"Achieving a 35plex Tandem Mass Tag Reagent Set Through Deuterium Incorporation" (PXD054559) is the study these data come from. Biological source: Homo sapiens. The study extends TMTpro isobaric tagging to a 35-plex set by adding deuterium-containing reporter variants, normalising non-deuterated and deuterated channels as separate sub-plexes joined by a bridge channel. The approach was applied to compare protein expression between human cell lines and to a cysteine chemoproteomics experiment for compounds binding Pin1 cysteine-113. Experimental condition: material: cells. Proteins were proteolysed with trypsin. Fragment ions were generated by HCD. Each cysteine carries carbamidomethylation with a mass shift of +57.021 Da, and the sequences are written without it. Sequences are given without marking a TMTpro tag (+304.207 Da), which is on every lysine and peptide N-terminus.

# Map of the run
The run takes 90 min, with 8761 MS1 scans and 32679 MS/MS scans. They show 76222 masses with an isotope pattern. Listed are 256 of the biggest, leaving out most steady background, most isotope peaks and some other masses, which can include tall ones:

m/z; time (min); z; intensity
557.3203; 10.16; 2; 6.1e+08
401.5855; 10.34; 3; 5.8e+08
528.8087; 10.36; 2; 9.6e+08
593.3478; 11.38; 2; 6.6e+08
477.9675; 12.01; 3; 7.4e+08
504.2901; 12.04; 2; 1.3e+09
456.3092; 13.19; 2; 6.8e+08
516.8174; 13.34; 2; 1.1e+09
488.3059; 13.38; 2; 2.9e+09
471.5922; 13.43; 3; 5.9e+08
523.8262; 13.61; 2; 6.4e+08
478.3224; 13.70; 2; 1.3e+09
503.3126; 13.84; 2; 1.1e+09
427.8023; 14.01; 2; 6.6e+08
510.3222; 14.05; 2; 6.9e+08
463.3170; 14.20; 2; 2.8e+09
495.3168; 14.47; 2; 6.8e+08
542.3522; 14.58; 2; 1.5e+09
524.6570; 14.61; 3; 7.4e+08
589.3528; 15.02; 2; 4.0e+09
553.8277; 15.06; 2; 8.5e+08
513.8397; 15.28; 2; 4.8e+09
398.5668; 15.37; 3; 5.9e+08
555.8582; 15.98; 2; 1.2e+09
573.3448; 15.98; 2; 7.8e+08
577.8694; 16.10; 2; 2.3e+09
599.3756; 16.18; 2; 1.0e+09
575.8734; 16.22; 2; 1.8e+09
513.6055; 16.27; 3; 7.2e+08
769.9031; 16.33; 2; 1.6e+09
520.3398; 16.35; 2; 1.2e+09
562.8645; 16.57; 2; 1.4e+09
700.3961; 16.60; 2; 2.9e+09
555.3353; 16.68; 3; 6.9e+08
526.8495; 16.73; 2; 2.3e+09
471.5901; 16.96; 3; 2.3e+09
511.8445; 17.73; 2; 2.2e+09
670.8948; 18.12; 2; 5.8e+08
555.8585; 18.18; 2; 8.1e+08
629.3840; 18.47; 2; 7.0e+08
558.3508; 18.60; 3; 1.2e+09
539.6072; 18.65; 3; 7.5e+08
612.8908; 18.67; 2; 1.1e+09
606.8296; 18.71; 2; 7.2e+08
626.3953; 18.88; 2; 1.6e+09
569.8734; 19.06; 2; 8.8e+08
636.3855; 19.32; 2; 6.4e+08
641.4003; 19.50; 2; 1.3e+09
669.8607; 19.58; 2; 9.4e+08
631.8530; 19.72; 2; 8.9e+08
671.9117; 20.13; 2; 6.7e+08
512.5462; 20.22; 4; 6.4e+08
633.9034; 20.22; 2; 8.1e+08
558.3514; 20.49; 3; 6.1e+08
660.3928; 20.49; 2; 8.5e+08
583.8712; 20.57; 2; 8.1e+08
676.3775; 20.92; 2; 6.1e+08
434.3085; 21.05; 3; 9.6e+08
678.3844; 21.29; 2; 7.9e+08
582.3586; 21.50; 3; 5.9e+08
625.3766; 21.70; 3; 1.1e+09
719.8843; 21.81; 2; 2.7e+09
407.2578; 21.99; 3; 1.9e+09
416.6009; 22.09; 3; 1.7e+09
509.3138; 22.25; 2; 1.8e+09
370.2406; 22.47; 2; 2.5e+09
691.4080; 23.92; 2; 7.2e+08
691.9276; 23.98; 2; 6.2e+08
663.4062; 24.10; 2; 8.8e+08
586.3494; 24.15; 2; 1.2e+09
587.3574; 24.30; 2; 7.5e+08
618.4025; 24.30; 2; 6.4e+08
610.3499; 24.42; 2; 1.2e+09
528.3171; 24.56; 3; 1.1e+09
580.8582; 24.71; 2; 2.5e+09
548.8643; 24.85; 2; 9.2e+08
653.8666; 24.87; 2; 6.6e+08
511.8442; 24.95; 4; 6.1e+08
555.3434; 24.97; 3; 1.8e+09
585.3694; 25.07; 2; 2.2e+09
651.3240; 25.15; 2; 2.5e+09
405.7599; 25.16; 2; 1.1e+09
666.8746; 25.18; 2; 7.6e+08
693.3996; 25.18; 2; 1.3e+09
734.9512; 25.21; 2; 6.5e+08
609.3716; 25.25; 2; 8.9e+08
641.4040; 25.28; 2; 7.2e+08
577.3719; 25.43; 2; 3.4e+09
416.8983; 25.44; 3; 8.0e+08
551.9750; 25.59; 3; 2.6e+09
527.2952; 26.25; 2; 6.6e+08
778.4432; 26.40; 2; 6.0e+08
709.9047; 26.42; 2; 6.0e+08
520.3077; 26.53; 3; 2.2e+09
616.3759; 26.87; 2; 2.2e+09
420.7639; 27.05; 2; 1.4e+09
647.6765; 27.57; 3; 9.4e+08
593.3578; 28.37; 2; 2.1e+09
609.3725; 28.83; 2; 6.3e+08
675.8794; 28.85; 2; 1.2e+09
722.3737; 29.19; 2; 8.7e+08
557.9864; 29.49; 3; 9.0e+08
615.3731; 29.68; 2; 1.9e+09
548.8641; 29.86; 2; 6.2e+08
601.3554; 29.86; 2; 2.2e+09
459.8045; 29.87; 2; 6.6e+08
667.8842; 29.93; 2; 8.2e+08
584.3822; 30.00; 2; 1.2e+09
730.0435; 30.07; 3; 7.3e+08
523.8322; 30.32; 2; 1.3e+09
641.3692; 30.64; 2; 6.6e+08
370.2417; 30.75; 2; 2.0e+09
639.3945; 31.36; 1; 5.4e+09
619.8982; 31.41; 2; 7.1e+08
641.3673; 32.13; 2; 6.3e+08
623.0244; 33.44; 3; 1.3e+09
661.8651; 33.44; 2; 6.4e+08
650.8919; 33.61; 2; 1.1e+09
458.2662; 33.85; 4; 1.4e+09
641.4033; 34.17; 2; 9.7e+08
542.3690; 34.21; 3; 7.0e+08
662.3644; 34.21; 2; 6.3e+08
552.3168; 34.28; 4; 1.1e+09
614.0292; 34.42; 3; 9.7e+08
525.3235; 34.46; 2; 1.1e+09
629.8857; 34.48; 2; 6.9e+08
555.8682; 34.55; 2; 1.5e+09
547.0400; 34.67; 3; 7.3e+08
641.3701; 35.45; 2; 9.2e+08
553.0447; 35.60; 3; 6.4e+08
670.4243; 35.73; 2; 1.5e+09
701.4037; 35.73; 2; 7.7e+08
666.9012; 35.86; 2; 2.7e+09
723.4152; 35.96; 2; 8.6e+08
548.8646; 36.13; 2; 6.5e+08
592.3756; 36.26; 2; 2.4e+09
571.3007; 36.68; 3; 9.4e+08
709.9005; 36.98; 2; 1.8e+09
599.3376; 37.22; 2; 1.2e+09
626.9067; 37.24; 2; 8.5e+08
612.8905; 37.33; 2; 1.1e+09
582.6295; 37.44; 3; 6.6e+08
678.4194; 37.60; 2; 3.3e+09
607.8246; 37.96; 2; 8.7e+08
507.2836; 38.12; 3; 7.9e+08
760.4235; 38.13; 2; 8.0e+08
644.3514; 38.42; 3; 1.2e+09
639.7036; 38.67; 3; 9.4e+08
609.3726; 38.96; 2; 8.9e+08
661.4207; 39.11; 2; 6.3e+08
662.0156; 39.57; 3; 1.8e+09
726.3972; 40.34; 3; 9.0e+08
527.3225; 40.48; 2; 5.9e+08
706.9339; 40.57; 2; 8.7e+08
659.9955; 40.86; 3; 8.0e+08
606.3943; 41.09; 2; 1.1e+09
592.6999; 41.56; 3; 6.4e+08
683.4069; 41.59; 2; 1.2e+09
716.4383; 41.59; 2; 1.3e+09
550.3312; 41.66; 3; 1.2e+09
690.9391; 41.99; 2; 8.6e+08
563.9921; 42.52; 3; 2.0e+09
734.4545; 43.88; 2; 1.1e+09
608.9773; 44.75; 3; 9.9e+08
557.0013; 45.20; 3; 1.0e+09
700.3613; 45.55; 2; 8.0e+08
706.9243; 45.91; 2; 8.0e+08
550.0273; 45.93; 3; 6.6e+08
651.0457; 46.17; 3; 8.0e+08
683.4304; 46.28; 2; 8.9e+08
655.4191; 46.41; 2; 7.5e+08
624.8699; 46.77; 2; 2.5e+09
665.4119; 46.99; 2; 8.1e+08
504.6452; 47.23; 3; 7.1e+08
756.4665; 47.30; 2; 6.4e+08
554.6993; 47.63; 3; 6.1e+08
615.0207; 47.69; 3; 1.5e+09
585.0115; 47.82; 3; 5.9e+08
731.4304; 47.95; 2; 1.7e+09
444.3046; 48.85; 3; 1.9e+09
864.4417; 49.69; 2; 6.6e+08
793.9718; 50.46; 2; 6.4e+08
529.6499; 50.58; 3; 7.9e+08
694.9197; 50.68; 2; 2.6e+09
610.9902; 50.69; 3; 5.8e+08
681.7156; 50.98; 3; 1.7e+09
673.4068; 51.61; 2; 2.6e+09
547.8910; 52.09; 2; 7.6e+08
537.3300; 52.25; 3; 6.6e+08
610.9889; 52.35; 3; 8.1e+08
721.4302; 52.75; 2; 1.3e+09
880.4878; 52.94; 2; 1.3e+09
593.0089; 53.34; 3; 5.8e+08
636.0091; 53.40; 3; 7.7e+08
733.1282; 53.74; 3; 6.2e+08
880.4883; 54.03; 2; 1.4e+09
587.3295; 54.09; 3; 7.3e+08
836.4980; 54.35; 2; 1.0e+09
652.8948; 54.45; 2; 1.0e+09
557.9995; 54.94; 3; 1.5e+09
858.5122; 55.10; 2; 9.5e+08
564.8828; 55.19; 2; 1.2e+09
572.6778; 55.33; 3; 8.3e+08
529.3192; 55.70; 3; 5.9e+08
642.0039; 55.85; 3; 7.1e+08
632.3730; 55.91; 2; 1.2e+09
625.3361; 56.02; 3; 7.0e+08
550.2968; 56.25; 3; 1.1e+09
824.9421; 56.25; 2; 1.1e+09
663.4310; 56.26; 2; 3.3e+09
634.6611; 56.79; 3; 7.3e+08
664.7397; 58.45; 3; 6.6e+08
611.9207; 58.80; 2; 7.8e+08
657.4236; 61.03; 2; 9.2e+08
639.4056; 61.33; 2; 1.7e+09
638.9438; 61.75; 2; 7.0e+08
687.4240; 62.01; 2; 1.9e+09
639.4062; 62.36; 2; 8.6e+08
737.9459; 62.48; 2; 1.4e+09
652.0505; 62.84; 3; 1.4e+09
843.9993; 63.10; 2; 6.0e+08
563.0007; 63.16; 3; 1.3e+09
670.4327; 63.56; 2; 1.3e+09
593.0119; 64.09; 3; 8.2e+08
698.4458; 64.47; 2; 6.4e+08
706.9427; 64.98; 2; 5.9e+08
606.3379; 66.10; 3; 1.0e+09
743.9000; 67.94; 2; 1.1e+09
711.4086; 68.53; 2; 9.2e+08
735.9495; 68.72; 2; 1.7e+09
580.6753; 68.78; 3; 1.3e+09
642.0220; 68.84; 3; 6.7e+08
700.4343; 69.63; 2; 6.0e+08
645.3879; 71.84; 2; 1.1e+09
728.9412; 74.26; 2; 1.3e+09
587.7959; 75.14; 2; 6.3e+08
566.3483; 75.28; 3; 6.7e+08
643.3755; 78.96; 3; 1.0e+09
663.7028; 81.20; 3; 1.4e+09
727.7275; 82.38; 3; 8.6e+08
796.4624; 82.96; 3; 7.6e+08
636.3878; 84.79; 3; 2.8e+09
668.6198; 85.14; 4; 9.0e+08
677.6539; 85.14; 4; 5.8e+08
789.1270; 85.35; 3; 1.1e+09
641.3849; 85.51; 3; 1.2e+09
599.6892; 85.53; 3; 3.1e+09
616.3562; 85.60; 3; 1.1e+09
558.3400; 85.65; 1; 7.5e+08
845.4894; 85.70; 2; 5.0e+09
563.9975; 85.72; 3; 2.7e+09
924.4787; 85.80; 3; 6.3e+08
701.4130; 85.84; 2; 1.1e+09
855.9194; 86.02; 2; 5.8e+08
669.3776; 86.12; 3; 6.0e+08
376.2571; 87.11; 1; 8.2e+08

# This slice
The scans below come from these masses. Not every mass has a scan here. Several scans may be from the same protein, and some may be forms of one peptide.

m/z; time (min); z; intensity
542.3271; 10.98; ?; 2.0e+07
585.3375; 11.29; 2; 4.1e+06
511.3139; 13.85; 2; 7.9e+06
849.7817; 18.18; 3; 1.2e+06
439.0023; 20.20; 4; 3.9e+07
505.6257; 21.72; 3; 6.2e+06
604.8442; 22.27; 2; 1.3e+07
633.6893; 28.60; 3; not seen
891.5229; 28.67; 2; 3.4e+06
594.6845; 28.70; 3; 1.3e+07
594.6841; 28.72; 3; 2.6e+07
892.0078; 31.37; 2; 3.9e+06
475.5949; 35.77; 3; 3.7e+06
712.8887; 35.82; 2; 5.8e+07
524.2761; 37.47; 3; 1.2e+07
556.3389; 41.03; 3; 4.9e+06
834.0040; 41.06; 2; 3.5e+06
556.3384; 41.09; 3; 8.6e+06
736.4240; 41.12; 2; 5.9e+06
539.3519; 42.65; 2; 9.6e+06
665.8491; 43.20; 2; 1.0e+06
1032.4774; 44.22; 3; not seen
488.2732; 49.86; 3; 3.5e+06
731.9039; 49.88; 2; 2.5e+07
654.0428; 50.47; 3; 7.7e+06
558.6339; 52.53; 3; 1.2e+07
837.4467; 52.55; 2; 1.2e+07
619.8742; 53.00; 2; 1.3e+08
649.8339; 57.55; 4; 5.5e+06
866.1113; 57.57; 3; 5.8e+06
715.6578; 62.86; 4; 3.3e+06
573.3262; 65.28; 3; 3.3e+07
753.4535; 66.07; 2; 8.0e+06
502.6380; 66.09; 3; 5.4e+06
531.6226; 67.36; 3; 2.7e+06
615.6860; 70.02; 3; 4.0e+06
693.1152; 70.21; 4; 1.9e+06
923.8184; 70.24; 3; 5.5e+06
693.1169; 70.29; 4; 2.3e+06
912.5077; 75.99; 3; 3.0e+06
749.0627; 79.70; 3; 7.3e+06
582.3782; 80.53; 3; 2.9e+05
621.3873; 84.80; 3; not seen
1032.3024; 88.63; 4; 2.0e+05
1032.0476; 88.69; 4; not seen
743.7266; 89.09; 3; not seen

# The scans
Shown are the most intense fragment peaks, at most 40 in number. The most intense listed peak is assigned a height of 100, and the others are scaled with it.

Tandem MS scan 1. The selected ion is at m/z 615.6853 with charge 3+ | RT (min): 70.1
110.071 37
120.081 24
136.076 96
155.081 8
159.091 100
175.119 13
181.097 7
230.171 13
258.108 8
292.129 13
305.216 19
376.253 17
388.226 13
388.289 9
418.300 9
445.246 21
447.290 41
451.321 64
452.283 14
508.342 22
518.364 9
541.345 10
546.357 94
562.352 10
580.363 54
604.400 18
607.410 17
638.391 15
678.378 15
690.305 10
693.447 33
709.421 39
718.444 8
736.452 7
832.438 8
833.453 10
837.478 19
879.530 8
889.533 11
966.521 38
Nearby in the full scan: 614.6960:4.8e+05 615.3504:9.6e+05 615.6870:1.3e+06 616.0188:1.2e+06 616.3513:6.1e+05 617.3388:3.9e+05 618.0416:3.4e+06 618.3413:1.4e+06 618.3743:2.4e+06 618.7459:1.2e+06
Candidates, best first:
1. AAVYQEWLEK, 99%
Fragment ions:
imm(Y): 136.08
imm(W): 159.09
internal QE: 258.11
internal YQ: 292.13
whole tag: 305.22
b1: 376.25
b2: 447.29
y1: 451.32
a3: 518.36
b3: 546.36
y2-H2O: 562.35
y2: 580.36
y3: 693.45
b4: 709.42
b5: 837.48
y4: 879.53
b6: 966.52

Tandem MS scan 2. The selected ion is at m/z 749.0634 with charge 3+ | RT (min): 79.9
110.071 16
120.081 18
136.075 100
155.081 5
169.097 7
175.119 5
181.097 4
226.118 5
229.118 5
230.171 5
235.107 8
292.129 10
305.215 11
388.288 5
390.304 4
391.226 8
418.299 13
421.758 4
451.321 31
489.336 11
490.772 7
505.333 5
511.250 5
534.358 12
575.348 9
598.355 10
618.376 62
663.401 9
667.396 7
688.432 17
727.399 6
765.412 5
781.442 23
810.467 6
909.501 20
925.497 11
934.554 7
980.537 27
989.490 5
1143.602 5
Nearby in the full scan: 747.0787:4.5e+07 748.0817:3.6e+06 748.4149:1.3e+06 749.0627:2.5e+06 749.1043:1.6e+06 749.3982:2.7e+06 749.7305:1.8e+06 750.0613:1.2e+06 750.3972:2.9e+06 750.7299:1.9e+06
Candidates, best first:
1. LAEYQAYIDFEM(+15.99)K, 99%
Fragment ions:
imm(F): 120.08
imm(Y): 136.08
internal ID: 229.12
internal AY: 235.11
internal YQ: 292.13
whole tag: 305.22
a1: 390.30
b1: 418.30
y1: 451.32
b2: 489.34
y2-CH4SO: 534.36
y2: 598.36
b3: 618.38
y3-CH4SO: 663.40
y3: 727.40
b4: 781.44
y4-CH4SO: 810.47
b5: 909.50
y5-CH4SO: 925.50
b6: 980.54
y5: 989.49
b7: 1143.60
Probably mixed in: GVNLPGAAVDLPAVSEK (3+, m/z 749.11): b3 575.35, y3 667.40, b4 688.43, y6 934.55

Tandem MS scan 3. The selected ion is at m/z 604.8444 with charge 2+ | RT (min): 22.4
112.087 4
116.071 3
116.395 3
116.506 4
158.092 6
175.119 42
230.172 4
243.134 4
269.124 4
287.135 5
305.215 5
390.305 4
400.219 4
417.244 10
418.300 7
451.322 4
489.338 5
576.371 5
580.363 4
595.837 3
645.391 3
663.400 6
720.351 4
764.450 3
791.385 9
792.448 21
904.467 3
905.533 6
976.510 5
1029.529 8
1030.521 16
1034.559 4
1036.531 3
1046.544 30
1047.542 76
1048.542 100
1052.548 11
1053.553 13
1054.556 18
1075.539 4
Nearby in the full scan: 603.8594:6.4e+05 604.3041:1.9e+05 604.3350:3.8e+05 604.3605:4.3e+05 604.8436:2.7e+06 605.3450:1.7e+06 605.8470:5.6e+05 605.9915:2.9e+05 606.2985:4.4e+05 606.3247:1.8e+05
Candidates, best first:
1. LASSELER, 99%
Fragment ions:
imm(R-NH3): 112.09
y1-NH3: 158.09
y1: 175.12
y2-NH3: 287.14
whole tag: 305.22
a1: 390.31
y3-NH3: 400.22
y3: 417.24
b1: 418.30
b2: 489.34
b3: 576.37
precursor-H2O²⁺: 595.84
b4-H2O: 645.39
b4: 663.40
y6: 720.35
a5: 764.45
y7: 791.39
b5: 792.45
b6: 905.53
b7: 1034.56

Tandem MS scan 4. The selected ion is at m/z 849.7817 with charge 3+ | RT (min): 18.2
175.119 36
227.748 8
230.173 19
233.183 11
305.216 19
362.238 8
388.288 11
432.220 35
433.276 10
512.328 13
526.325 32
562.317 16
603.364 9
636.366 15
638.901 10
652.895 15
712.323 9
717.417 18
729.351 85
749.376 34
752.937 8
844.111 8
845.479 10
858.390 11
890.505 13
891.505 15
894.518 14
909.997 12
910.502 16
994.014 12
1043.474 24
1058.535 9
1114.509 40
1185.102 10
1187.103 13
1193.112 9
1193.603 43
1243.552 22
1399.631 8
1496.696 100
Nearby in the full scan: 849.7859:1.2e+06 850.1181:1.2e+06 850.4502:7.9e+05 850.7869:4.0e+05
Candidates, best first:
1. GAEGKPGVEAGQEPAEAGER, 99%
Fragment ions:
y1: 175.12
whole tag: 305.22
b1: 362.24
y4: 432.22
b2: 433.28
b5²⁺: 526.33
b3: 562.32
b7²⁺: 603.36
b8²⁺: 652.90
y7-NH3: 712.32
b9²⁺: 717.42
y7: 729.35
b10²⁺: 752.94
precursor-NH3³⁺: 844.11
b12²⁺: 845.48
y8: 858.39
b13²⁺: 910.00
b13²⁺ isotope: 910.50
y10: 1043.47
y11: 1114.51
b19²⁺: 1187.10
y12: 1243.55
y14: 1399.63
y15: 1496.70

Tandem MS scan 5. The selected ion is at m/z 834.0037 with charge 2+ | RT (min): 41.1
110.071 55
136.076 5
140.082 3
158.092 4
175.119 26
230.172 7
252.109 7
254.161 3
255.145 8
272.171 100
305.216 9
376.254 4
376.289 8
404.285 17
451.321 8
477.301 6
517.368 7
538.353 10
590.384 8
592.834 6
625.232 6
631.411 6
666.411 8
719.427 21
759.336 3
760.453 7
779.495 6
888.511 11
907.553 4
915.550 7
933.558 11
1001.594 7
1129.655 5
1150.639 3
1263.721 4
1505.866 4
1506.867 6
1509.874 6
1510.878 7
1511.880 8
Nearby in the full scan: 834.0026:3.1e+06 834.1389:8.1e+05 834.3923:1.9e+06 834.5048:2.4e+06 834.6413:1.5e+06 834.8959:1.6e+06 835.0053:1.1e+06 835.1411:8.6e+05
Candidates, best first:
1. VLNEQLQSK, 99%
Fragment ions:
whole tag: 305.22
a1: 376.29
b1: 404.29
y1: 451.32
b2: 517.37
y2: 538.35
b3: 631.41
y3: 666.41
b4: 760.45
y4: 779.50
b5: 888.51
y5: 907.55
b6: 1001.59
b7: 1129.66
y7: 1150.64
y8: 1263.72

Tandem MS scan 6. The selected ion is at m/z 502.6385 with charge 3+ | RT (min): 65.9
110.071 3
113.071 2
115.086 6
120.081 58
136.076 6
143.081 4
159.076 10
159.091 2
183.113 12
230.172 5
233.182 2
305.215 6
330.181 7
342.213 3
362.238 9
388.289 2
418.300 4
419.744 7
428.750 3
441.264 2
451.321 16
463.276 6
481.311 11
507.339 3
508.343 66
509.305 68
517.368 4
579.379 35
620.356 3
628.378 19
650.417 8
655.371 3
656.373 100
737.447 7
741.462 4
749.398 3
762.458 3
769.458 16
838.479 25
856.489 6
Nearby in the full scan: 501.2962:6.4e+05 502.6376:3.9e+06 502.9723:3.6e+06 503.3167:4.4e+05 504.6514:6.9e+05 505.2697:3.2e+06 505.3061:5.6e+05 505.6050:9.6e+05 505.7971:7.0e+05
Candidates, best first:
1. GFFLSAAGK, 99%
Fragment ions:
internal AA-CO: 115.09
imm(F): 120.08
internal AA: 143.08
internal SA: 159.08
whole tag: 305.22
b1: 362.24
y1: 451.32
a2: 481.31
y2: 508.34
b2: 509.31
y3: 579.38
a3: 628.38
y4: 650.42
b3: 656.37
y5: 737.45
a4: 741.46
b4: 769.46
b5-H2O: 838.48
b5: 856.49

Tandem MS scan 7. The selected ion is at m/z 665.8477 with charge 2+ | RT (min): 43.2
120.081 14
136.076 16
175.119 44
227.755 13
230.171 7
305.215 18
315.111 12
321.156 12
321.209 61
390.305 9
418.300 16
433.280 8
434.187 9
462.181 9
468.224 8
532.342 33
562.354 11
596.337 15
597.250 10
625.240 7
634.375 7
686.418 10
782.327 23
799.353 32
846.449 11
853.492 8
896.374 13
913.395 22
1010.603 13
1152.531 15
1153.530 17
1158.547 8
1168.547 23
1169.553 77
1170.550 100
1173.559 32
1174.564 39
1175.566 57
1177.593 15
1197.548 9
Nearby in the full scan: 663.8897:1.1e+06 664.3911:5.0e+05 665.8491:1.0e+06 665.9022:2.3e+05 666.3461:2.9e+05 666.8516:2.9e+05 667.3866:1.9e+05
Candidates, best first:
1. LNPGCFYR, 99%
Fragment ions:
imm(F): 120.08
imm(Y): 136.08
y1: 175.12
whole tag: 305.22
internal PGC: 315.11
y2-NH3: 321.16
a1: 390.31
b1: 418.30
internal PGCF: 462.18
y3-NH3: 468.22
b2: 532.34
internal PGCFY: 625.24
b4: 686.42
y6-NH3: 782.33
y6: 799.35
b5: 846.45
y7-NH3: 896.37
y7: 913.40

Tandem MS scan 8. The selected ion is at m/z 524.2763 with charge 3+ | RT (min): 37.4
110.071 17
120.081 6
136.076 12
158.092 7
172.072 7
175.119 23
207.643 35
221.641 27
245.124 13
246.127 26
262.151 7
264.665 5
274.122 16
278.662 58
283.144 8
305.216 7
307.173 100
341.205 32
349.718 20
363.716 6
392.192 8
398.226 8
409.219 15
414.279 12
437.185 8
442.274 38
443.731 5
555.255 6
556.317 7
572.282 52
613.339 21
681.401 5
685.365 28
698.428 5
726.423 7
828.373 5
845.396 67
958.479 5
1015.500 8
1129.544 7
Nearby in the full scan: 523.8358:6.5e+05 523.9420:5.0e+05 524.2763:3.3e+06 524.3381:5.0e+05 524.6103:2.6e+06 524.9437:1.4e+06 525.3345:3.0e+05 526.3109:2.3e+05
Candidates, best first:
1. HNGICIYFSR, 99%
Fragment ions:
imm(H): 110.07
imm(F): 120.08
imm(Y): 136.08
y1-NH3: 158.09
internal NG: 172.07
y1: 175.12
b1²⁺: 221.64
y2-NH3: 245.12
internal IC-CO: 246.13
y2: 262.15
internal IC: 274.12
b2²⁺: 278.66
whole tag: 305.22
b3²⁺: 307.17
b4²⁺: 363.72
y3-NH3: 392.19
y3: 409.22
a1: 414.28
internal CIY: 437.19
b1: 442.27
b5²⁺: 443.73
y4-NH3: 555.26
b2: 556.32
y4: 572.28
b3: 613.34
y5: 685.37
a4: 698.43
b4: 726.42
y6-NH3: 828.37
y6: 845.40
y7: 958.48
y8: 1015.50
y9: 1129.54

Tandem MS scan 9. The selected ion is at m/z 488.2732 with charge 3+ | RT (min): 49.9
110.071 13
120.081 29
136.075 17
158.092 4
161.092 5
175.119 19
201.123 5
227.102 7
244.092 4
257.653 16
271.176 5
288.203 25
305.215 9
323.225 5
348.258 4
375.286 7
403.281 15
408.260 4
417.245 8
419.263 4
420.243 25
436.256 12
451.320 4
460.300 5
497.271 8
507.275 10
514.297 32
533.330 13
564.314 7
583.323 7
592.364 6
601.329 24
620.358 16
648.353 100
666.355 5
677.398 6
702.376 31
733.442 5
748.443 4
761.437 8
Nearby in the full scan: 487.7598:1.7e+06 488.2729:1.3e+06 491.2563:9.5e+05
Candidates, best first:
1. DLDITSPELR, 99%
Fragment ions:
y1-NH3: 158.09
y1: 175.12
internal PE: 227.10
y4²⁺: 257.65
y2-NH3: 271.18
y2: 288.20
whole tag: 305.22
y3: 417.25
b1: 420.24
y4-NH3: 497.27
y4: 514.30
b2: 533.33
y5-H2O: 583.32
y5: 601.33
a3: 620.36
b3: 648.35
y6: 702.38
a4: 733.44
b4: 761.44

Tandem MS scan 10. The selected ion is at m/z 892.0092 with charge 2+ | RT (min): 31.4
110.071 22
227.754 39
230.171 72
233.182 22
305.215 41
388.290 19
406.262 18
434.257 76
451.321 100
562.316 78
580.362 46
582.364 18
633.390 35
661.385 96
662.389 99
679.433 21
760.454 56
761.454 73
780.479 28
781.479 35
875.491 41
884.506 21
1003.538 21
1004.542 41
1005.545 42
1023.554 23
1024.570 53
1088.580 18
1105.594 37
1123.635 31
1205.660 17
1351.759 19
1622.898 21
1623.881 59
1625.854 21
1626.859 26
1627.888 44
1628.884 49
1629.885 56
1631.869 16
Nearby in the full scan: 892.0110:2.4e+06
Candidates, best first:
1. EQVVNETVEK, 99%
Fragment ions:
whole tag: 305.22
a1: 406.26
b1: 434.26
y1: 451.32
b2: 562.32
y2: 580.36
a3: 633.39
b3: 661.39
y3: 679.43
b4: 760.45
y4: 780.48
b6: 1003.54

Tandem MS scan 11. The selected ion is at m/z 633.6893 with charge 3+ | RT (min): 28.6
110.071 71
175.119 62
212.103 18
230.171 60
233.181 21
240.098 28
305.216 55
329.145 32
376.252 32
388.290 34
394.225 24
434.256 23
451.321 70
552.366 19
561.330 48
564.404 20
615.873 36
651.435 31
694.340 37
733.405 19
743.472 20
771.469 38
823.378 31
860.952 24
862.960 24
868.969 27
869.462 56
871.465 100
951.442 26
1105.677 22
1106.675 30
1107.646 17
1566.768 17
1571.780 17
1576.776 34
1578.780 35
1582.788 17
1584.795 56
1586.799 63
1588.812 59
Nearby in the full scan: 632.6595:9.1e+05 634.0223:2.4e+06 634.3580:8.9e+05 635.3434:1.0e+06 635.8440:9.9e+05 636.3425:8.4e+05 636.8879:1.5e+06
Candidates, best first:
1. EMEEQVEIKR, 99%
Fragment ions:
y1: 175.12
whole tag: 305.22
b1: 434.26
b3: 694.34
y9²⁺: 733.41
b4: 823.38
b5: 951.44

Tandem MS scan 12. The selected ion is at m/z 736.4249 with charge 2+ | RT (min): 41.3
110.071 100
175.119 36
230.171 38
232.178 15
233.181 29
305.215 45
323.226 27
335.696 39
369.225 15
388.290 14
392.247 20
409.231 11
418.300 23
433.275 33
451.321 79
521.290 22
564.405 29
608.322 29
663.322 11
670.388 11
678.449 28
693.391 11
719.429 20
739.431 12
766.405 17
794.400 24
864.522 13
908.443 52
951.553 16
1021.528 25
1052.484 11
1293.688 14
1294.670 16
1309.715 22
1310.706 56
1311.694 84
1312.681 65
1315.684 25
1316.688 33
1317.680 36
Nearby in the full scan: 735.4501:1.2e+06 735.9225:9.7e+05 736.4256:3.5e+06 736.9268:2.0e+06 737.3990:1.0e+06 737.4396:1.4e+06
Candidates, best first:
1. SESWNLK, 99%
Fragment ions:
whole tag: 305.22
b1: 392.25
y1: 451.32
b2: 521.29
y2: 564.41
b3: 608.32
y3: 678.45
a4: 766.41
b4: 794.40
y4: 864.52
b5: 908.44
y5: 951.55
b6: 1021.53

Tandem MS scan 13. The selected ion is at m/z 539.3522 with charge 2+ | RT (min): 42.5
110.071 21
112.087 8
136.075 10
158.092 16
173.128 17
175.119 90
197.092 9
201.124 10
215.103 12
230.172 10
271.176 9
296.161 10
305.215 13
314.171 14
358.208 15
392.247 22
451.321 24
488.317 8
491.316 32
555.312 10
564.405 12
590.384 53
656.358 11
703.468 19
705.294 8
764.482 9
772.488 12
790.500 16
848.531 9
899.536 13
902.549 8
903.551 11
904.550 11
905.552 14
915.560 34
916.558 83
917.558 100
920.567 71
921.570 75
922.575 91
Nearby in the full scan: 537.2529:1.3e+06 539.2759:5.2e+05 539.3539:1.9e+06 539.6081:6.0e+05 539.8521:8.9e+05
Candidates, best first:
1. SVVISLR, 99%
Fragment ions:
imm(R-NH3): 112.09
y1-NH3: 158.09
y1: 175.12
y2-NH3: 271.18
whole tag: 305.22
y3-NH3: 358.21
b1: 392.25
y4: 488.32
b2: 491.32
b3: 590.38
b4: 703.47
b5-H2O: 772.49
b5: 790.50

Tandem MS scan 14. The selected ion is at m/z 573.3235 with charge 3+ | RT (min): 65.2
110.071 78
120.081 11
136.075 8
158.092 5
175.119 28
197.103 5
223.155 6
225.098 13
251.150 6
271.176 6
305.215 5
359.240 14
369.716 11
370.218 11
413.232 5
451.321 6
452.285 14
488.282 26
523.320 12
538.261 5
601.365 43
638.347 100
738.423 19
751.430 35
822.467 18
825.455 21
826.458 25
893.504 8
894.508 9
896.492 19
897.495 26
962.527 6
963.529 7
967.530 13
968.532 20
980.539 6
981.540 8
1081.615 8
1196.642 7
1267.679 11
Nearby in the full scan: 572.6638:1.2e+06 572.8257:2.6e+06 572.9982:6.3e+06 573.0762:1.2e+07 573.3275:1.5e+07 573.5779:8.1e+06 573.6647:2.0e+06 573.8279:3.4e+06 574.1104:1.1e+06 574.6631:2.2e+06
Candidates, best first:
1. FADLAASHLEAIR, 99%
Fragment ions:
imm(H): 110.07
imm(F): 120.08
y1-NH3: 158.09
y1: 175.12
internal SH-CO: 197.10
internal HL-CO: 223.16
internal SH: 225.10
internal HL: 251.15
y2-NH3: 271.18
whole tag: 305.22
y3: 359.24
y6²⁺: 369.72
y7²⁺: 413.23
b1: 452.29
y4: 488.28
b2: 523.32
y5: 601.37
b3: 638.35
y6: 738.42
b4: 751.43
b5: 822.47
y7: 825.46
b6: 893.50
y8: 896.49
b7-H2O: 962.53
b7-H2O isotope: 963.53
y9: 967.53
b7: 980.54

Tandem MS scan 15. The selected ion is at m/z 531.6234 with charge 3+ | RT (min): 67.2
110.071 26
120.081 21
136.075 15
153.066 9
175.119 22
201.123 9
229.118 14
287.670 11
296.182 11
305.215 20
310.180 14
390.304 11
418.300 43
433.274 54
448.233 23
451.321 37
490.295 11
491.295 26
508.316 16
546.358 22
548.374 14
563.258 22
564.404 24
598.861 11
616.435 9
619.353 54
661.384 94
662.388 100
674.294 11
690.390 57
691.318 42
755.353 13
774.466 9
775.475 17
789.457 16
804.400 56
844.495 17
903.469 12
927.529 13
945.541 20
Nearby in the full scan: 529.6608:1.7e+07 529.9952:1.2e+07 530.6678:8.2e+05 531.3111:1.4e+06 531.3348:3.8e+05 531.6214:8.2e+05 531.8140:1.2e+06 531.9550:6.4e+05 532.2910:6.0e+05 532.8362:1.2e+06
Candidates, best first:
1. WQAVLQDCIR, 99%
Fragment ions:
y1: 175.12
whole tag: 305.22
y3: 448.23
b1: 491.30
y4: 563.26
b2: 619.35
a3: 662.39
y5-NH3: 674.29
b3: 690.39
y5: 691.32
b4: 789.46
y6: 804.40
y7: 903.47

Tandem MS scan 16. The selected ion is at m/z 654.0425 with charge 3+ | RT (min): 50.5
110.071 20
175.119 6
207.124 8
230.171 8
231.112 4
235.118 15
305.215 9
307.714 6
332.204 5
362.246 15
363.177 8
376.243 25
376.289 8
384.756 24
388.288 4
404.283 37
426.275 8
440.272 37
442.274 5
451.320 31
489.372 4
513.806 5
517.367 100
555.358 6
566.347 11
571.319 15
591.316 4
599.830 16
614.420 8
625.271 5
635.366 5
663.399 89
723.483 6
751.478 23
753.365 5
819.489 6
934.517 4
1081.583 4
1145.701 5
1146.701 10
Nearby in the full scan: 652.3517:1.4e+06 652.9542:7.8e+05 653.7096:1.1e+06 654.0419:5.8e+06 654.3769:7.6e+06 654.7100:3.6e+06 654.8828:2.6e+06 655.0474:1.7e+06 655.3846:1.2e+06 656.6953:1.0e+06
Candidates, best first:
1. VIPHQFDGVPDK, 99%
Fragment ions:
imm(H): 110.07
internal PH-CO: 207.12
internal PH: 235.12
whole tag: 305.22
y3²⁺: 332.20
internal PHQ: 363.18
b4²⁺: 376.24
a1: 376.29
b1: 404.28
b5²⁺: 440.27
y1: 451.32
a2: 489.37
b6²⁺: 513.81
b2: 517.37
y2: 566.35
b7²⁺: 571.32
b8-NH3²⁺: 591.32
b8²⁺: 599.83
b3: 614.42
internal PHQFD: 625.27
y3: 663.40
a4: 723.48
b4: 751.48
y5: 819.49
y6: 934.52
y7: 1081.58

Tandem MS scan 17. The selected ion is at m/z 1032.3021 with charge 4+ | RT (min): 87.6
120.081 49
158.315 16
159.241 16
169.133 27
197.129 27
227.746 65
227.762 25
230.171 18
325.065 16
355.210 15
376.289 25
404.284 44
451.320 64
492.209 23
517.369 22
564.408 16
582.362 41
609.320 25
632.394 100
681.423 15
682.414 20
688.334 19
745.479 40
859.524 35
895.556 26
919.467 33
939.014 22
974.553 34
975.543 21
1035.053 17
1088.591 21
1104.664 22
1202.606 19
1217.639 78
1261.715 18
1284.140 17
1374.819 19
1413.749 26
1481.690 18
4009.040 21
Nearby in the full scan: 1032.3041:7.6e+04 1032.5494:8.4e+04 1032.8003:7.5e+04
Candidates, best first:
1. VLDINDNEPVFTQDVFVGSVEELSAAHTLVMK picked at isotope +1, 90%
Fragment ions:
imm(F): 120.08
internal PV-CO: 169.13
internal PV: 197.13
a1: 376.29
b1: 404.28
y1: 451.32
internal FTQD: 492.21
b2: 517.37
y2: 582.36
b3: 632.39
y3: 681.42
internal PVFTQD: 688.33
b4: 745.48
b5: 859.52
y5: 895.56
b6: 974.55
b7: 1088.59
b8: 1217.64
y9: 1261.72
y10: 1374.82
b10: 1413.75

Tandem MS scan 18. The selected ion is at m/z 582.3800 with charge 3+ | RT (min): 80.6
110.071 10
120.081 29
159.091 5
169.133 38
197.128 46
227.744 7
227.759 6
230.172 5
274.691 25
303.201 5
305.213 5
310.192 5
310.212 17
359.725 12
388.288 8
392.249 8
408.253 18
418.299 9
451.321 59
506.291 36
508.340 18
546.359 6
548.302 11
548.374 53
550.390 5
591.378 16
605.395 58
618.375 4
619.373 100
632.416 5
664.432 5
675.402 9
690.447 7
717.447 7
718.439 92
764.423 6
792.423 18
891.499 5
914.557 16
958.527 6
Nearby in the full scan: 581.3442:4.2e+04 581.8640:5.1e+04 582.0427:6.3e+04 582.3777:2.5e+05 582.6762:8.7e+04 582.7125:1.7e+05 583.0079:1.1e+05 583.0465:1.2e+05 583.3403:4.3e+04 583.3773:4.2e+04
Candidates, best first:
1. SNIVPVLLGPK, 99%
Fragment ions:
internal VP-CO: 169.13
internal VP: 197.13
y2²⁺: 274.69
y3²⁺: 303.20
whole tag: 305.21
internal IVP: 310.21
b1: 392.25
y1: 451.32
b2: 506.29
y2: 548.37
a3: 591.38
y3: 605.40
b3: 619.37
a4: 690.45
b4: 718.44
b6: 914.56

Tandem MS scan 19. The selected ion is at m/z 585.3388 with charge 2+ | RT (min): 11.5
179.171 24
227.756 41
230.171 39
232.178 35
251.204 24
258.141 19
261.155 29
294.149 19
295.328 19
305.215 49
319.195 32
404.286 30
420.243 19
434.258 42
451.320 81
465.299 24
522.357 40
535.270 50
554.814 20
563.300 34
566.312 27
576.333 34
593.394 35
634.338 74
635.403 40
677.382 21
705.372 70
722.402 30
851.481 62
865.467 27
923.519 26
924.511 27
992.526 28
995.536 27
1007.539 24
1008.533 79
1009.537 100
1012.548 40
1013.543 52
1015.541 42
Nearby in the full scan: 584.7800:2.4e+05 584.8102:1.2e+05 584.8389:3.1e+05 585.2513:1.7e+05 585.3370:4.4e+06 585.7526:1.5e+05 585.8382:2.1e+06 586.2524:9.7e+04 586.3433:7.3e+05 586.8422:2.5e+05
Candidates, best first: no reliable match

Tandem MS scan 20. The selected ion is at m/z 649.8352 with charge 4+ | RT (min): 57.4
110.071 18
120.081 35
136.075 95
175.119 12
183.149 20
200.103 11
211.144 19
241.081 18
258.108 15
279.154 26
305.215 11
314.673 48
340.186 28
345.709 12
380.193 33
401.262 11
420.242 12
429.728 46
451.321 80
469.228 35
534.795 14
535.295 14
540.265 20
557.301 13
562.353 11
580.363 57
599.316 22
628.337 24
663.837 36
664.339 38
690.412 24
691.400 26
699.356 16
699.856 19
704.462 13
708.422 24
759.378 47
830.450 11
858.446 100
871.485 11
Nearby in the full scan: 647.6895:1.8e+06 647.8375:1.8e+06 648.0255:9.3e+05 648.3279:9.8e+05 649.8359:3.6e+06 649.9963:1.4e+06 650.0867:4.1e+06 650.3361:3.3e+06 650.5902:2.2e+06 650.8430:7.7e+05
Candidates, best first:
1. DHAMVPLEEAAQEYQEK, 99%
Fragment ions:
imm(H): 110.07
imm(Y): 136.08
internal PL-CO: 183.15
internal AQ: 200.10
internal PL: 211.14
internal QE: 258.11
b2²⁺: 279.15
whole tag: 305.22
b3²⁺: 314.67
internal PLE: 340.19
y3-H2O²⁺: 345.71
b4²⁺: 380.19
b1: 420.24
b5²⁺: 429.73
y1: 451.32
internal PLEE: 469.23
b7²⁺: 534.80
b7²⁺ isotope: 535.30
internal PLEEA: 540.27
b2: 557.30
y2-H2O: 562.35
y2: 580.36
b8²⁺: 599.32
b3: 628.34
b9²⁺: 663.84
b9²⁺ isotope: 664.34
y3-H2O: 690.41
y3-NH3: 691.40
b10²⁺: 699.36
b10²⁺ isotope: 699.86
y3: 708.42
b4: 759.38
a5: 830.45
b5: 858.45
y4: 871.49

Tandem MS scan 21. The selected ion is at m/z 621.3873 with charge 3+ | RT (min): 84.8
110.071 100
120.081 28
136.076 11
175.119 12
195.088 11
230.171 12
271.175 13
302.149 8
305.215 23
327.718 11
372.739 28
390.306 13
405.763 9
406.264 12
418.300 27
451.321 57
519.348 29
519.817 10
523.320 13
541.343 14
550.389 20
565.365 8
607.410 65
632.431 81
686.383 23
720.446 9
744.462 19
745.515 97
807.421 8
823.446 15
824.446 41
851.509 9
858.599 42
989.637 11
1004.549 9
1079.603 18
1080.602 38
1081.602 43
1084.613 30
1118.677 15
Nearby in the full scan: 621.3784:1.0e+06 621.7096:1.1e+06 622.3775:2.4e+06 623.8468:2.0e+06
Candidates, best first:
1. TLLLIMEHGVK, 99%
Fragment ions:
imm(H): 110.07
internal HG: 195.09
whole tag: 305.22
y4²⁺: 372.74
b1: 406.26
y1: 451.32
b2: 519.35
y2: 550.39
y3: 607.41
b3: 632.43
y4: 744.46
b4: 745.52
b5: 858.60
b6: 989.64
y6: 1004.55
b7: 1118.68

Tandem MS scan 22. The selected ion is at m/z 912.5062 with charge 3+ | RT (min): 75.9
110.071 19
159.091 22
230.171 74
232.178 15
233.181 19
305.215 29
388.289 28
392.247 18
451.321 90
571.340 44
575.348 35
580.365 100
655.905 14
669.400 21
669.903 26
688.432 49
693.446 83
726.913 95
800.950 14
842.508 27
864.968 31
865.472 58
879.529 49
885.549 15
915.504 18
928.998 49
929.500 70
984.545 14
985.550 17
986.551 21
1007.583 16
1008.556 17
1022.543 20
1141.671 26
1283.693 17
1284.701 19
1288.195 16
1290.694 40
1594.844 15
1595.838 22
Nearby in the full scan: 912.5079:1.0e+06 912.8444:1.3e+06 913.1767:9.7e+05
Candidates, best first:
1. STSKEPVDFEQWIEK, 99%
Fragment ions:
imm(W): 159.09
whole tag: 305.22
b1: 392.25
y1: 451.32
b5²⁺: 571.34
y2: 580.37
b7²⁺: 669.40
b7²⁺ isotope: 669.90
y3: 693.45
b8²⁺: 726.91
b10²⁺: 864.97
b10²⁺ isotope: 865.47
y4: 879.53
b11²⁺: 929.00
b11²⁺ isotope: 929.50
y5: 1007.58
b5: 1141.67
y7: 1283.69
y7 isotope: 1284.70
y10: 1594.84
y10 isotope: 1595.84

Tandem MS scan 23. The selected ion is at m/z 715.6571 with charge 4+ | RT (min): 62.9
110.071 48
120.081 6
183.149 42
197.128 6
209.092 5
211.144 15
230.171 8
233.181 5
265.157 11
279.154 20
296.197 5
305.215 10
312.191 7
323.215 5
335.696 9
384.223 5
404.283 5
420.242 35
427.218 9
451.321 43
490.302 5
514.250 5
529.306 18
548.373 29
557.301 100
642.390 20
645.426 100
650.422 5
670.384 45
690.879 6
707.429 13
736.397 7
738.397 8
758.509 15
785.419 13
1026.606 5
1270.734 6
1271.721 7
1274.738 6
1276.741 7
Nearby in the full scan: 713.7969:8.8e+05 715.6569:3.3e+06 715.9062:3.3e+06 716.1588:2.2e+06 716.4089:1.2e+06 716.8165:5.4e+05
Candidates, best first:
1. DHIPITDSPVVVQQHMLPPK, 90%
Fragment ions:
imm(H): 110.07
internal IP-CO: 183.15
internal PV: 197.13
internal IP: 211.14
b2²⁺: 279.15
internal PVV: 296.20
whole tag: 305.22
internal PIT: 312.19
y3²⁺: 323.22
b3²⁺: 335.70
b4²⁺: 384.22
b1: 420.24
internal PITD: 427.22
y1: 451.32
internal PITDS: 514.25
a2: 529.31
y2: 548.37
b2: 557.30
a3: 642.39
y3: 645.43
b3: 670.38
y4: 758.51
y6: 1026.61

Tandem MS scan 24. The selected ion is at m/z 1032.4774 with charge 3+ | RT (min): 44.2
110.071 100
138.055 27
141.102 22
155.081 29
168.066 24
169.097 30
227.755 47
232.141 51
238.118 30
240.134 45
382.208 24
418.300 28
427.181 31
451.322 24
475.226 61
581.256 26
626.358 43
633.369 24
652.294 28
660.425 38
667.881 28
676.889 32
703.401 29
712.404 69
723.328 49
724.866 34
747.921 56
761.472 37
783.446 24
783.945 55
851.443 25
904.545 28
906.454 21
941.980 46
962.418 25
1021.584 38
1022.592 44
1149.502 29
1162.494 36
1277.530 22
Candidates, best first:
1. LLETPYHCEAGAATDAEATEADGADGR, 90%
Fragment ions:
imm(H): 110.07
y2: 232.14
y5²⁺: 238.12
b1: 418.30
y5: 475.23
b3: 660.43
b4: 761.47
y10: 962.42
b6: 1021.58
b6 isotope: 1022.59
y12: 1162.49
y13: 1277.53

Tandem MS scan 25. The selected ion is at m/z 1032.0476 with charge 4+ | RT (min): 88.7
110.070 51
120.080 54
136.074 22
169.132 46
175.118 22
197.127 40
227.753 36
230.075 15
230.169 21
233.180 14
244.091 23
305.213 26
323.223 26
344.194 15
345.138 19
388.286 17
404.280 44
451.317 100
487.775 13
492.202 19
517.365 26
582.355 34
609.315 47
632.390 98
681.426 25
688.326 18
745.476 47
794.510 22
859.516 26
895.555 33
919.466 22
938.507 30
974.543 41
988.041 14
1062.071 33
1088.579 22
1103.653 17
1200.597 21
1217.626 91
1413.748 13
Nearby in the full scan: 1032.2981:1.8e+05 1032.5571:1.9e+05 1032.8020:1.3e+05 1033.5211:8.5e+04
Candidates, best first:
1. VLDINDNEPVFTQDVFVGSVEELSAAHTLVMK, 99%
Fragment ions:
imm(H): 110.07
imm(F): 120.08
internal PV-CO: 169.13
internal PV: 197.13
internal ND: 230.08
internal NE: 244.09
whole tag: 305.21
internal PVF: 344.19
internal TQD: 345.14
b1: 404.28
y1: 451.32
b2: 517.37
y2: 582.36
b3: 632.39
y3: 681.43
internal PVFTQD: 688.33
b4: 745.48
y4: 794.51
b5: 859.52
y5: 895.56
y15²⁺: 938.51
b6: 974.54
y16²⁺: 988.04
b7: 1088.58
y7: 1103.65
b8-NH3: 1200.60
b8: 1217.63
b10: 1413.75

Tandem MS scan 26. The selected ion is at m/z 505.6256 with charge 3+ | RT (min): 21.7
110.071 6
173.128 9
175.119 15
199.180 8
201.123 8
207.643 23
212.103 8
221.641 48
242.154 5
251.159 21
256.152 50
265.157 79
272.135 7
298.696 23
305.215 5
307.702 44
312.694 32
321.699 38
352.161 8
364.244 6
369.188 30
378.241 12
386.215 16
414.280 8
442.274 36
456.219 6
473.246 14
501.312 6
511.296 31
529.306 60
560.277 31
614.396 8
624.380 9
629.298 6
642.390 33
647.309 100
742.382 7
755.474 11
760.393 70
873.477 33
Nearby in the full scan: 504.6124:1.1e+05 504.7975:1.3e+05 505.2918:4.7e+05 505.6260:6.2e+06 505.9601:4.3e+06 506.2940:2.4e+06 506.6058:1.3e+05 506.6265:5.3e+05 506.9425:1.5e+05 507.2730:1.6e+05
Candidates, best first:
1. HSLLLSSSPNR, 99%
Fragment ions:
imm(H): 110.07
internal SL-CO: 173.13
y1: 175.12
internal SL: 201.12
internal PN: 212.10
b1²⁺: 221.64
b2-H2O²⁺: 256.15
b2²⁺: 265.16
y2-NH3: 272.14
whole tag: 305.22
b3-H2O²⁺: 312.69
b3²⁺: 321.70
y3-NH3: 369.19
b4²⁺: 378.24
y3: 386.22
a1: 414.28
b1: 442.27
y4-NH3: 456.22
y4: 473.25
a2: 501.31
b2-H2O: 511.30
b2: 529.31
y5: 560.28
a3: 614.40
b3-H2O: 624.38
y6-H2O: 629.30
b3: 642.39
y6: 647.31
y7-H2O: 742.38
b4: 755.47
y7: 760.39
y8: 873.48

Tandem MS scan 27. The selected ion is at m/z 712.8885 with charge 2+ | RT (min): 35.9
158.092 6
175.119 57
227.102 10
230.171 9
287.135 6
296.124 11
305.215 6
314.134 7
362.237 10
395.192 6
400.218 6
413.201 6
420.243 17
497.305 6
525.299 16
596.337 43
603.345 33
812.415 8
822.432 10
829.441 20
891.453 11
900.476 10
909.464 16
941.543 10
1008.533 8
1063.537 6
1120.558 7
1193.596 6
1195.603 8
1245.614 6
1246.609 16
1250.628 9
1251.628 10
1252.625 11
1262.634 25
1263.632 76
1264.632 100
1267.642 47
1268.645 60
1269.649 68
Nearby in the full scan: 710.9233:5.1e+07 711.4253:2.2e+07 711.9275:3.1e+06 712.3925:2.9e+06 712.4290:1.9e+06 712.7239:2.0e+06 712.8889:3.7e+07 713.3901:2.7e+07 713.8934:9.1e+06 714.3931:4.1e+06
Candidates, best first:
1. GYAPESVLER, 99%
Fragment ions:
y1-NH3: 158.09
y1: 175.12
y2-NH3: 287.14
internal PES-H2O: 296.12
whole tag: 305.22
internal PES: 314.13
b1: 362.24
y3-NH3: 400.22
internal PESV: 413.20
a2: 497.31
b2: 525.30
b3: 596.34
y5: 603.35
y7-NH3: 812.42
b5: 822.43
y7: 829.44
b6-H2O: 891.45
y8: 900.48
b6: 909.46
b7: 1008.53
y9: 1063.54

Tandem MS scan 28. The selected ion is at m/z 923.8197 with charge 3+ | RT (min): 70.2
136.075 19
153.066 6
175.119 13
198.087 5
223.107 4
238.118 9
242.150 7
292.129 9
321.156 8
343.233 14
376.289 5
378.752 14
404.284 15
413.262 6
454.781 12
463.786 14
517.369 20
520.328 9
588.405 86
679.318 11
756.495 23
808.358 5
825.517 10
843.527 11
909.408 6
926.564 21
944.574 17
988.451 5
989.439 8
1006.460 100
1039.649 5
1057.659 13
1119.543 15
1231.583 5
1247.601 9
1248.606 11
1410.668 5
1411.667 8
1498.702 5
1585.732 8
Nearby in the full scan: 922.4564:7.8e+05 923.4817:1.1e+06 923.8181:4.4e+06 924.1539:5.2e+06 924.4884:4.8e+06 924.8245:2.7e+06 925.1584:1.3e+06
Candidates, best first:
1. VLAPASTLQSSYQIPTENSMTAR, 99%
Fragment ions:
imm(Y): 136.08
y1: 175.12
internal LQ: 242.15
internal YQ: 292.13
a1: 376.29
b1: 404.28
b2: 517.37
b3: 588.41
y6: 679.32
b5: 756.50
y7: 808.36
b6-H2O: 825.52
b6: 843.53
y8: 909.41
b7-H2O: 926.56
b7: 944.57
y9-H2O: 988.45
y9-NH3: 989.44
y9: 1006.46
b8-H2O: 1039.65
b8: 1057.66
y10: 1119.54
y11: 1247.60
y11 isotope: 1248.61
y12: 1410.67
y12 isotope: 1411.67

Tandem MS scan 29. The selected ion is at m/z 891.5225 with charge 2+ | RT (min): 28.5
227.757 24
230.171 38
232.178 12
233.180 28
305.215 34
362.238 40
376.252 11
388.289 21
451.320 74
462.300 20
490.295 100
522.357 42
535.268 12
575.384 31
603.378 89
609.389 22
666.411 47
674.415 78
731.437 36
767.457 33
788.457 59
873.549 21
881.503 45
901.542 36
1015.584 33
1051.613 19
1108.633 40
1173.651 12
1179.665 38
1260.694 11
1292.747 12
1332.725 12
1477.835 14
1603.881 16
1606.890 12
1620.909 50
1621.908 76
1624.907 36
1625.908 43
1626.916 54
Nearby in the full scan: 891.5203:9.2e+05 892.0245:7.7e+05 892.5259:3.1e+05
Candidates, best first:
1. GQIAGGINTGSAK, 99%
Fragment ions:
whole tag: 305.22
b1: 362.24
y1: 451.32
a2: 462.30
b2: 490.30
y2: 522.36
a3: 575.38
b3: 603.38
y3: 609.39
y4: 666.41
b4: 674.42
b5: 731.44
y5: 767.46
b6: 788.46
a7: 873.55
y6: 881.50
b7: 901.54
b8: 1015.58
y8: 1051.61
y9: 1108.63
b10: 1173.65
y10: 1179.67
b11: 1260.69
y11: 1292.75

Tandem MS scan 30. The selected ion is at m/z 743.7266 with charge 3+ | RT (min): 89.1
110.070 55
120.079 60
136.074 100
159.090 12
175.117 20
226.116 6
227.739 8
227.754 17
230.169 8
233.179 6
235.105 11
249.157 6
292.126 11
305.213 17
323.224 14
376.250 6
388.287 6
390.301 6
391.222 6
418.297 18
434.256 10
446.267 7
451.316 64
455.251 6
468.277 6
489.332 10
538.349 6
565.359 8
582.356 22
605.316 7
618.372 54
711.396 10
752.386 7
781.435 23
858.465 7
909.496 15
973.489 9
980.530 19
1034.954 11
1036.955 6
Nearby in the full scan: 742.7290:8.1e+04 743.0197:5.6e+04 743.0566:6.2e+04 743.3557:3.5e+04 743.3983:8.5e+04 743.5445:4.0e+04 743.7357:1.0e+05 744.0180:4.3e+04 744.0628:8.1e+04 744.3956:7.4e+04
Against scan 2, this peptide measures about 16.01 Da lighter. The peaks in common include scan 2's b1, b2, b3, b4, b5, b6 and y1. Shifted by that mass: that scan's y2 to 582.36, y3 to 711.40, y5 to 973.49.
Candidates, best first:
1. LAEYQAYIDFEMK, 90%
Fragment ions:
imm(F): 120.08
imm(Y): 136.07
internal AY: 235.11
internal YQ: 292.13
whole tag: 305.21
a1: 390.30
b1: 418.30
y1: 451.32
b2: 489.33
y2: 582.36
b3: 618.37
y3: 711.40
b4: 781.44
y4: 858.47
b5: 909.50
y5: 973.49
b6: 980.53

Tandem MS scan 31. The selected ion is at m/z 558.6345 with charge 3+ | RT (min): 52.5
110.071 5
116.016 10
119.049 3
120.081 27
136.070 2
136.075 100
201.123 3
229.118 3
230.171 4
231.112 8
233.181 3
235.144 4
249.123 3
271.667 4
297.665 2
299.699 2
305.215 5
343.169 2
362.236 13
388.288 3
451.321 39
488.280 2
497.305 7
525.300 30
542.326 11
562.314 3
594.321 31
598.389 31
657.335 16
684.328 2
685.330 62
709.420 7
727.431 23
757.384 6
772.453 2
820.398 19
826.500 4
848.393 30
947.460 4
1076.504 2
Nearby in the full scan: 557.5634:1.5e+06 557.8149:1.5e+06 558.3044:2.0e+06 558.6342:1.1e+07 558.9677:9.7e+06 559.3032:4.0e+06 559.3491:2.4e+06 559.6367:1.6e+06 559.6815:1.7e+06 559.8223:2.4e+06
Candidates, best first:
1. GYCYVEFK, 99%
Fragment ions:
imm(F): 120.08
imm(Y): 136.08
internal VE-CO: 201.12
internal VE: 229.12
y2²⁺: 299.70
whole tag: 305.22
b1: 362.24
y1: 451.32
a2: 497.31
b2: 525.30
y2: 598.39
a3: 657.34
b3: 685.33
y3-H2O: 709.42
y3: 727.43
a4: 820.40
y4: 826.50
b4: 848.39
b5: 947.46
b6: 1076.50

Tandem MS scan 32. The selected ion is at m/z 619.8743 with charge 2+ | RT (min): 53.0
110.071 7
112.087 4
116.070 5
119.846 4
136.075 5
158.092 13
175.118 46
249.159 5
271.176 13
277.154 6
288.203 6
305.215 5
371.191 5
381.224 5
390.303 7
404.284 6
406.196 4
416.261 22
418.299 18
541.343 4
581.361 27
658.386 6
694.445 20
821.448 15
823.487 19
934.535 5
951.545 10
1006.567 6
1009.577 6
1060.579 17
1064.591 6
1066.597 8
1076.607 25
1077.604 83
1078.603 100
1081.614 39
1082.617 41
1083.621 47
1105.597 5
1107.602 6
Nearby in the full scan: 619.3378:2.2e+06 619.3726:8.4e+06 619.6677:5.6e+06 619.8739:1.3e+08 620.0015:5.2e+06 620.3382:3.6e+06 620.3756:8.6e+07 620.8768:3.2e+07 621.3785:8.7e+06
Candidates, best first:
1. LYLEQLR, 99%
Fragment ions:
imm(R-NH3): 112.09
imm(Y): 136.08
y1-NH3: 158.09
y1: 175.12
y2-NH3: 271.18
y2: 288.20
whole tag: 305.22
internal LEQ: 371.19
a1: 390.30
internal YLE: 406.20
y3: 416.26
b1: 418.30
b2: 581.36
y5: 658.39
b3: 694.45
y6: 821.45
b4: 823.49
b5: 951.55

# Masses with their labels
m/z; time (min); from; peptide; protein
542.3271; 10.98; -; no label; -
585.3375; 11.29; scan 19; no label; -
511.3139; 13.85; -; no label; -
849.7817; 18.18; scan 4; GAEGKPGVEAGQEPAEAGER; NBR1
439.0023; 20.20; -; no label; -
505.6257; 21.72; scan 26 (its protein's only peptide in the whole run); HSLLLSSSPNR; PABIR2 (or a close relative) (rests on one peptide)
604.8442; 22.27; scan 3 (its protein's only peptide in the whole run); LASSELER; JUNB (rests on one peptide)
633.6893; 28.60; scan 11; EMEEQVEIKR; EVI5
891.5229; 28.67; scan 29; GQIAGGINTGSAK; FNDC3A
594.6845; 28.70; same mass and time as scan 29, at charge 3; GQIAGGINTGSAK; FNDC3A
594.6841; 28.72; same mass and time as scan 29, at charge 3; GQIAGGINTGSAK; FNDC3A
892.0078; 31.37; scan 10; EQVVNETVEK; NBR1
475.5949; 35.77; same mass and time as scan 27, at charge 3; GYAPESVLER; PUS1
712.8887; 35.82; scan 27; GYAPESVLER; PUS1
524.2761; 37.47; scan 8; HNGICIYFSR; NUP155
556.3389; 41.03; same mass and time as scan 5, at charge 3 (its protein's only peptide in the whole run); VLNEQLQSK; AZI2 (rests on one peptide)
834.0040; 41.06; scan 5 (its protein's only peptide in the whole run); VLNEQLQSK; AZI2 (rests on one peptide)
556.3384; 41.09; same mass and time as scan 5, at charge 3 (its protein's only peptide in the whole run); VLNEQLQSK; AZI2 (rests on one peptide)
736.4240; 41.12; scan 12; SESWNLK; TRIM21
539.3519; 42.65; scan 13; SVVISLR; USP34
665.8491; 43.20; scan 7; LNPGCFYR; FNDC3A
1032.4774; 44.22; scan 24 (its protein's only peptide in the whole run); LLETPYHCEAGAATDAEATEADGADGR; SELENOO (rests on one peptide)
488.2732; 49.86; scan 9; DLDITSPELR; TRIM21
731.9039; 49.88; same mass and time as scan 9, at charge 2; DLDITSPELR; TRIM21
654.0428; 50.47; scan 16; VIPHQFDGVPDK; EVI5
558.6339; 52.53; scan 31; GYCYVEFK; SART3
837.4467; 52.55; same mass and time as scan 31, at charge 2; GYCYVEFK; SART3
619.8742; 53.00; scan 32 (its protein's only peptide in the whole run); LYLEQLR; RRP9 (rests on one peptide)
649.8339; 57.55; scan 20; DHAMVPLEEAAQEYQEK; TRIM21
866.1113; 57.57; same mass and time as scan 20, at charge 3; DHAMVPLEEAAQEYQEK; TRIM21
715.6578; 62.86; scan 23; DHIPITDSPVVVQQHMLPPK; NUP155
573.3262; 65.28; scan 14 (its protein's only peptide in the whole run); FADLAASHLEAIR; TUSC1 (rests on one peptide)
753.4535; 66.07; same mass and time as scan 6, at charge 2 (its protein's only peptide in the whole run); GFFLSAAGK; TSEN34 (rests on one peptide)
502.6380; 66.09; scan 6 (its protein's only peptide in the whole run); GFFLSAAGK; TSEN34 (rests on one peptide)
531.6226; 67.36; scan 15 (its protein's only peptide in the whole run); WQAVLQDCIR; NIBAN2 (rests on one peptide)
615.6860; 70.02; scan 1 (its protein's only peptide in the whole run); AAVYQEWLEK; MAP9 (rests on one peptide)
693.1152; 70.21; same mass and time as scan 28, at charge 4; VLAPASTLQSSYQIPTENSMTAR; DSG2
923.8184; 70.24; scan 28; VLAPASTLQSSYQIPTENSMTAR; DSG2
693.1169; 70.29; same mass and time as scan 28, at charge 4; VLAPASTLQSSYQIPTENSMTAR; DSG2
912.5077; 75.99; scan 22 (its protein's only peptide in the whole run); STSKEPVDFEQWIEK; IFT25 (rests on one peptide)
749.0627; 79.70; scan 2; LAEYQAYIDFEM(+15.99)K; SART3
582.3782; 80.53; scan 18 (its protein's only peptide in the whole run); SNIVPVLLGPK; IL18R1 (rests on one peptide)
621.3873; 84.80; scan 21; TLLLIMEHGVK; USP34
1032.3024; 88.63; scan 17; VLDINDNEPVFTQDVFVGSVEELSAAHTLVMK picked at isotope +1; DSG2
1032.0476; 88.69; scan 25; VLDINDNEPVFTQDVFVGSVEELSAAHTLVMK; DSG2
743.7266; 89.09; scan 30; LAEYQAYIDFEMK; SART3

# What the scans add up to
- Scans 2, 30 and 31: 2 peptides of Spliceosome associated factor 3, U4/U6 recycling protein (SART3, Q15020). These scans cover residues 310-322 and 747-754 of its 963 residues.
- Scans 4 and 10: 2 peptides of Next to BRCA1 gene 1 protein (NBR1, Q14596). These scans cover residues 163-172 and 763-782 of its 966 residues.
- Scans 7 and 29: 2 peptides of Fibronectin type-III domain-containing protein 3A (FNDC3A, Q9Y2H6). These scans cover residues 224-236 and 628-635 of its 1198 residues.
- Scans 8 and 23: 2 peptides of Nuclear pore complex protein Nup155 (NUP155, O75694). These scans cover residues 479-498 and 663-672 of its 1391 residues.
- Scans 9, 12 and 20: 3 peptides of E3 ubiquitin-protein ligase TRIM21 (TRIM21, P19474). These scans cover residues 122-138 and 254-270 of its 475 residues.
- Scans 11 and 16: 2 peptides of Ecotropic viral integration site 5 protein homolog (EVI5, O60447). These scans cover residues 382-393 and 422-431 of its 810 residues.
- Scans 13 and 21: 2 peptides of Ubiquitin carboxyl-terminal hydrolase 34 (USP34, Q70CQ2). These scans cover residues 916-922 and 2423-2433 of its 3546 residues.
- Scans 17, 25 and 28: 2 peptides of Desmoglein-2 (DSG2, Q14126). These scans cover residues 149-180 and 1050-1072 of its 1118 residues.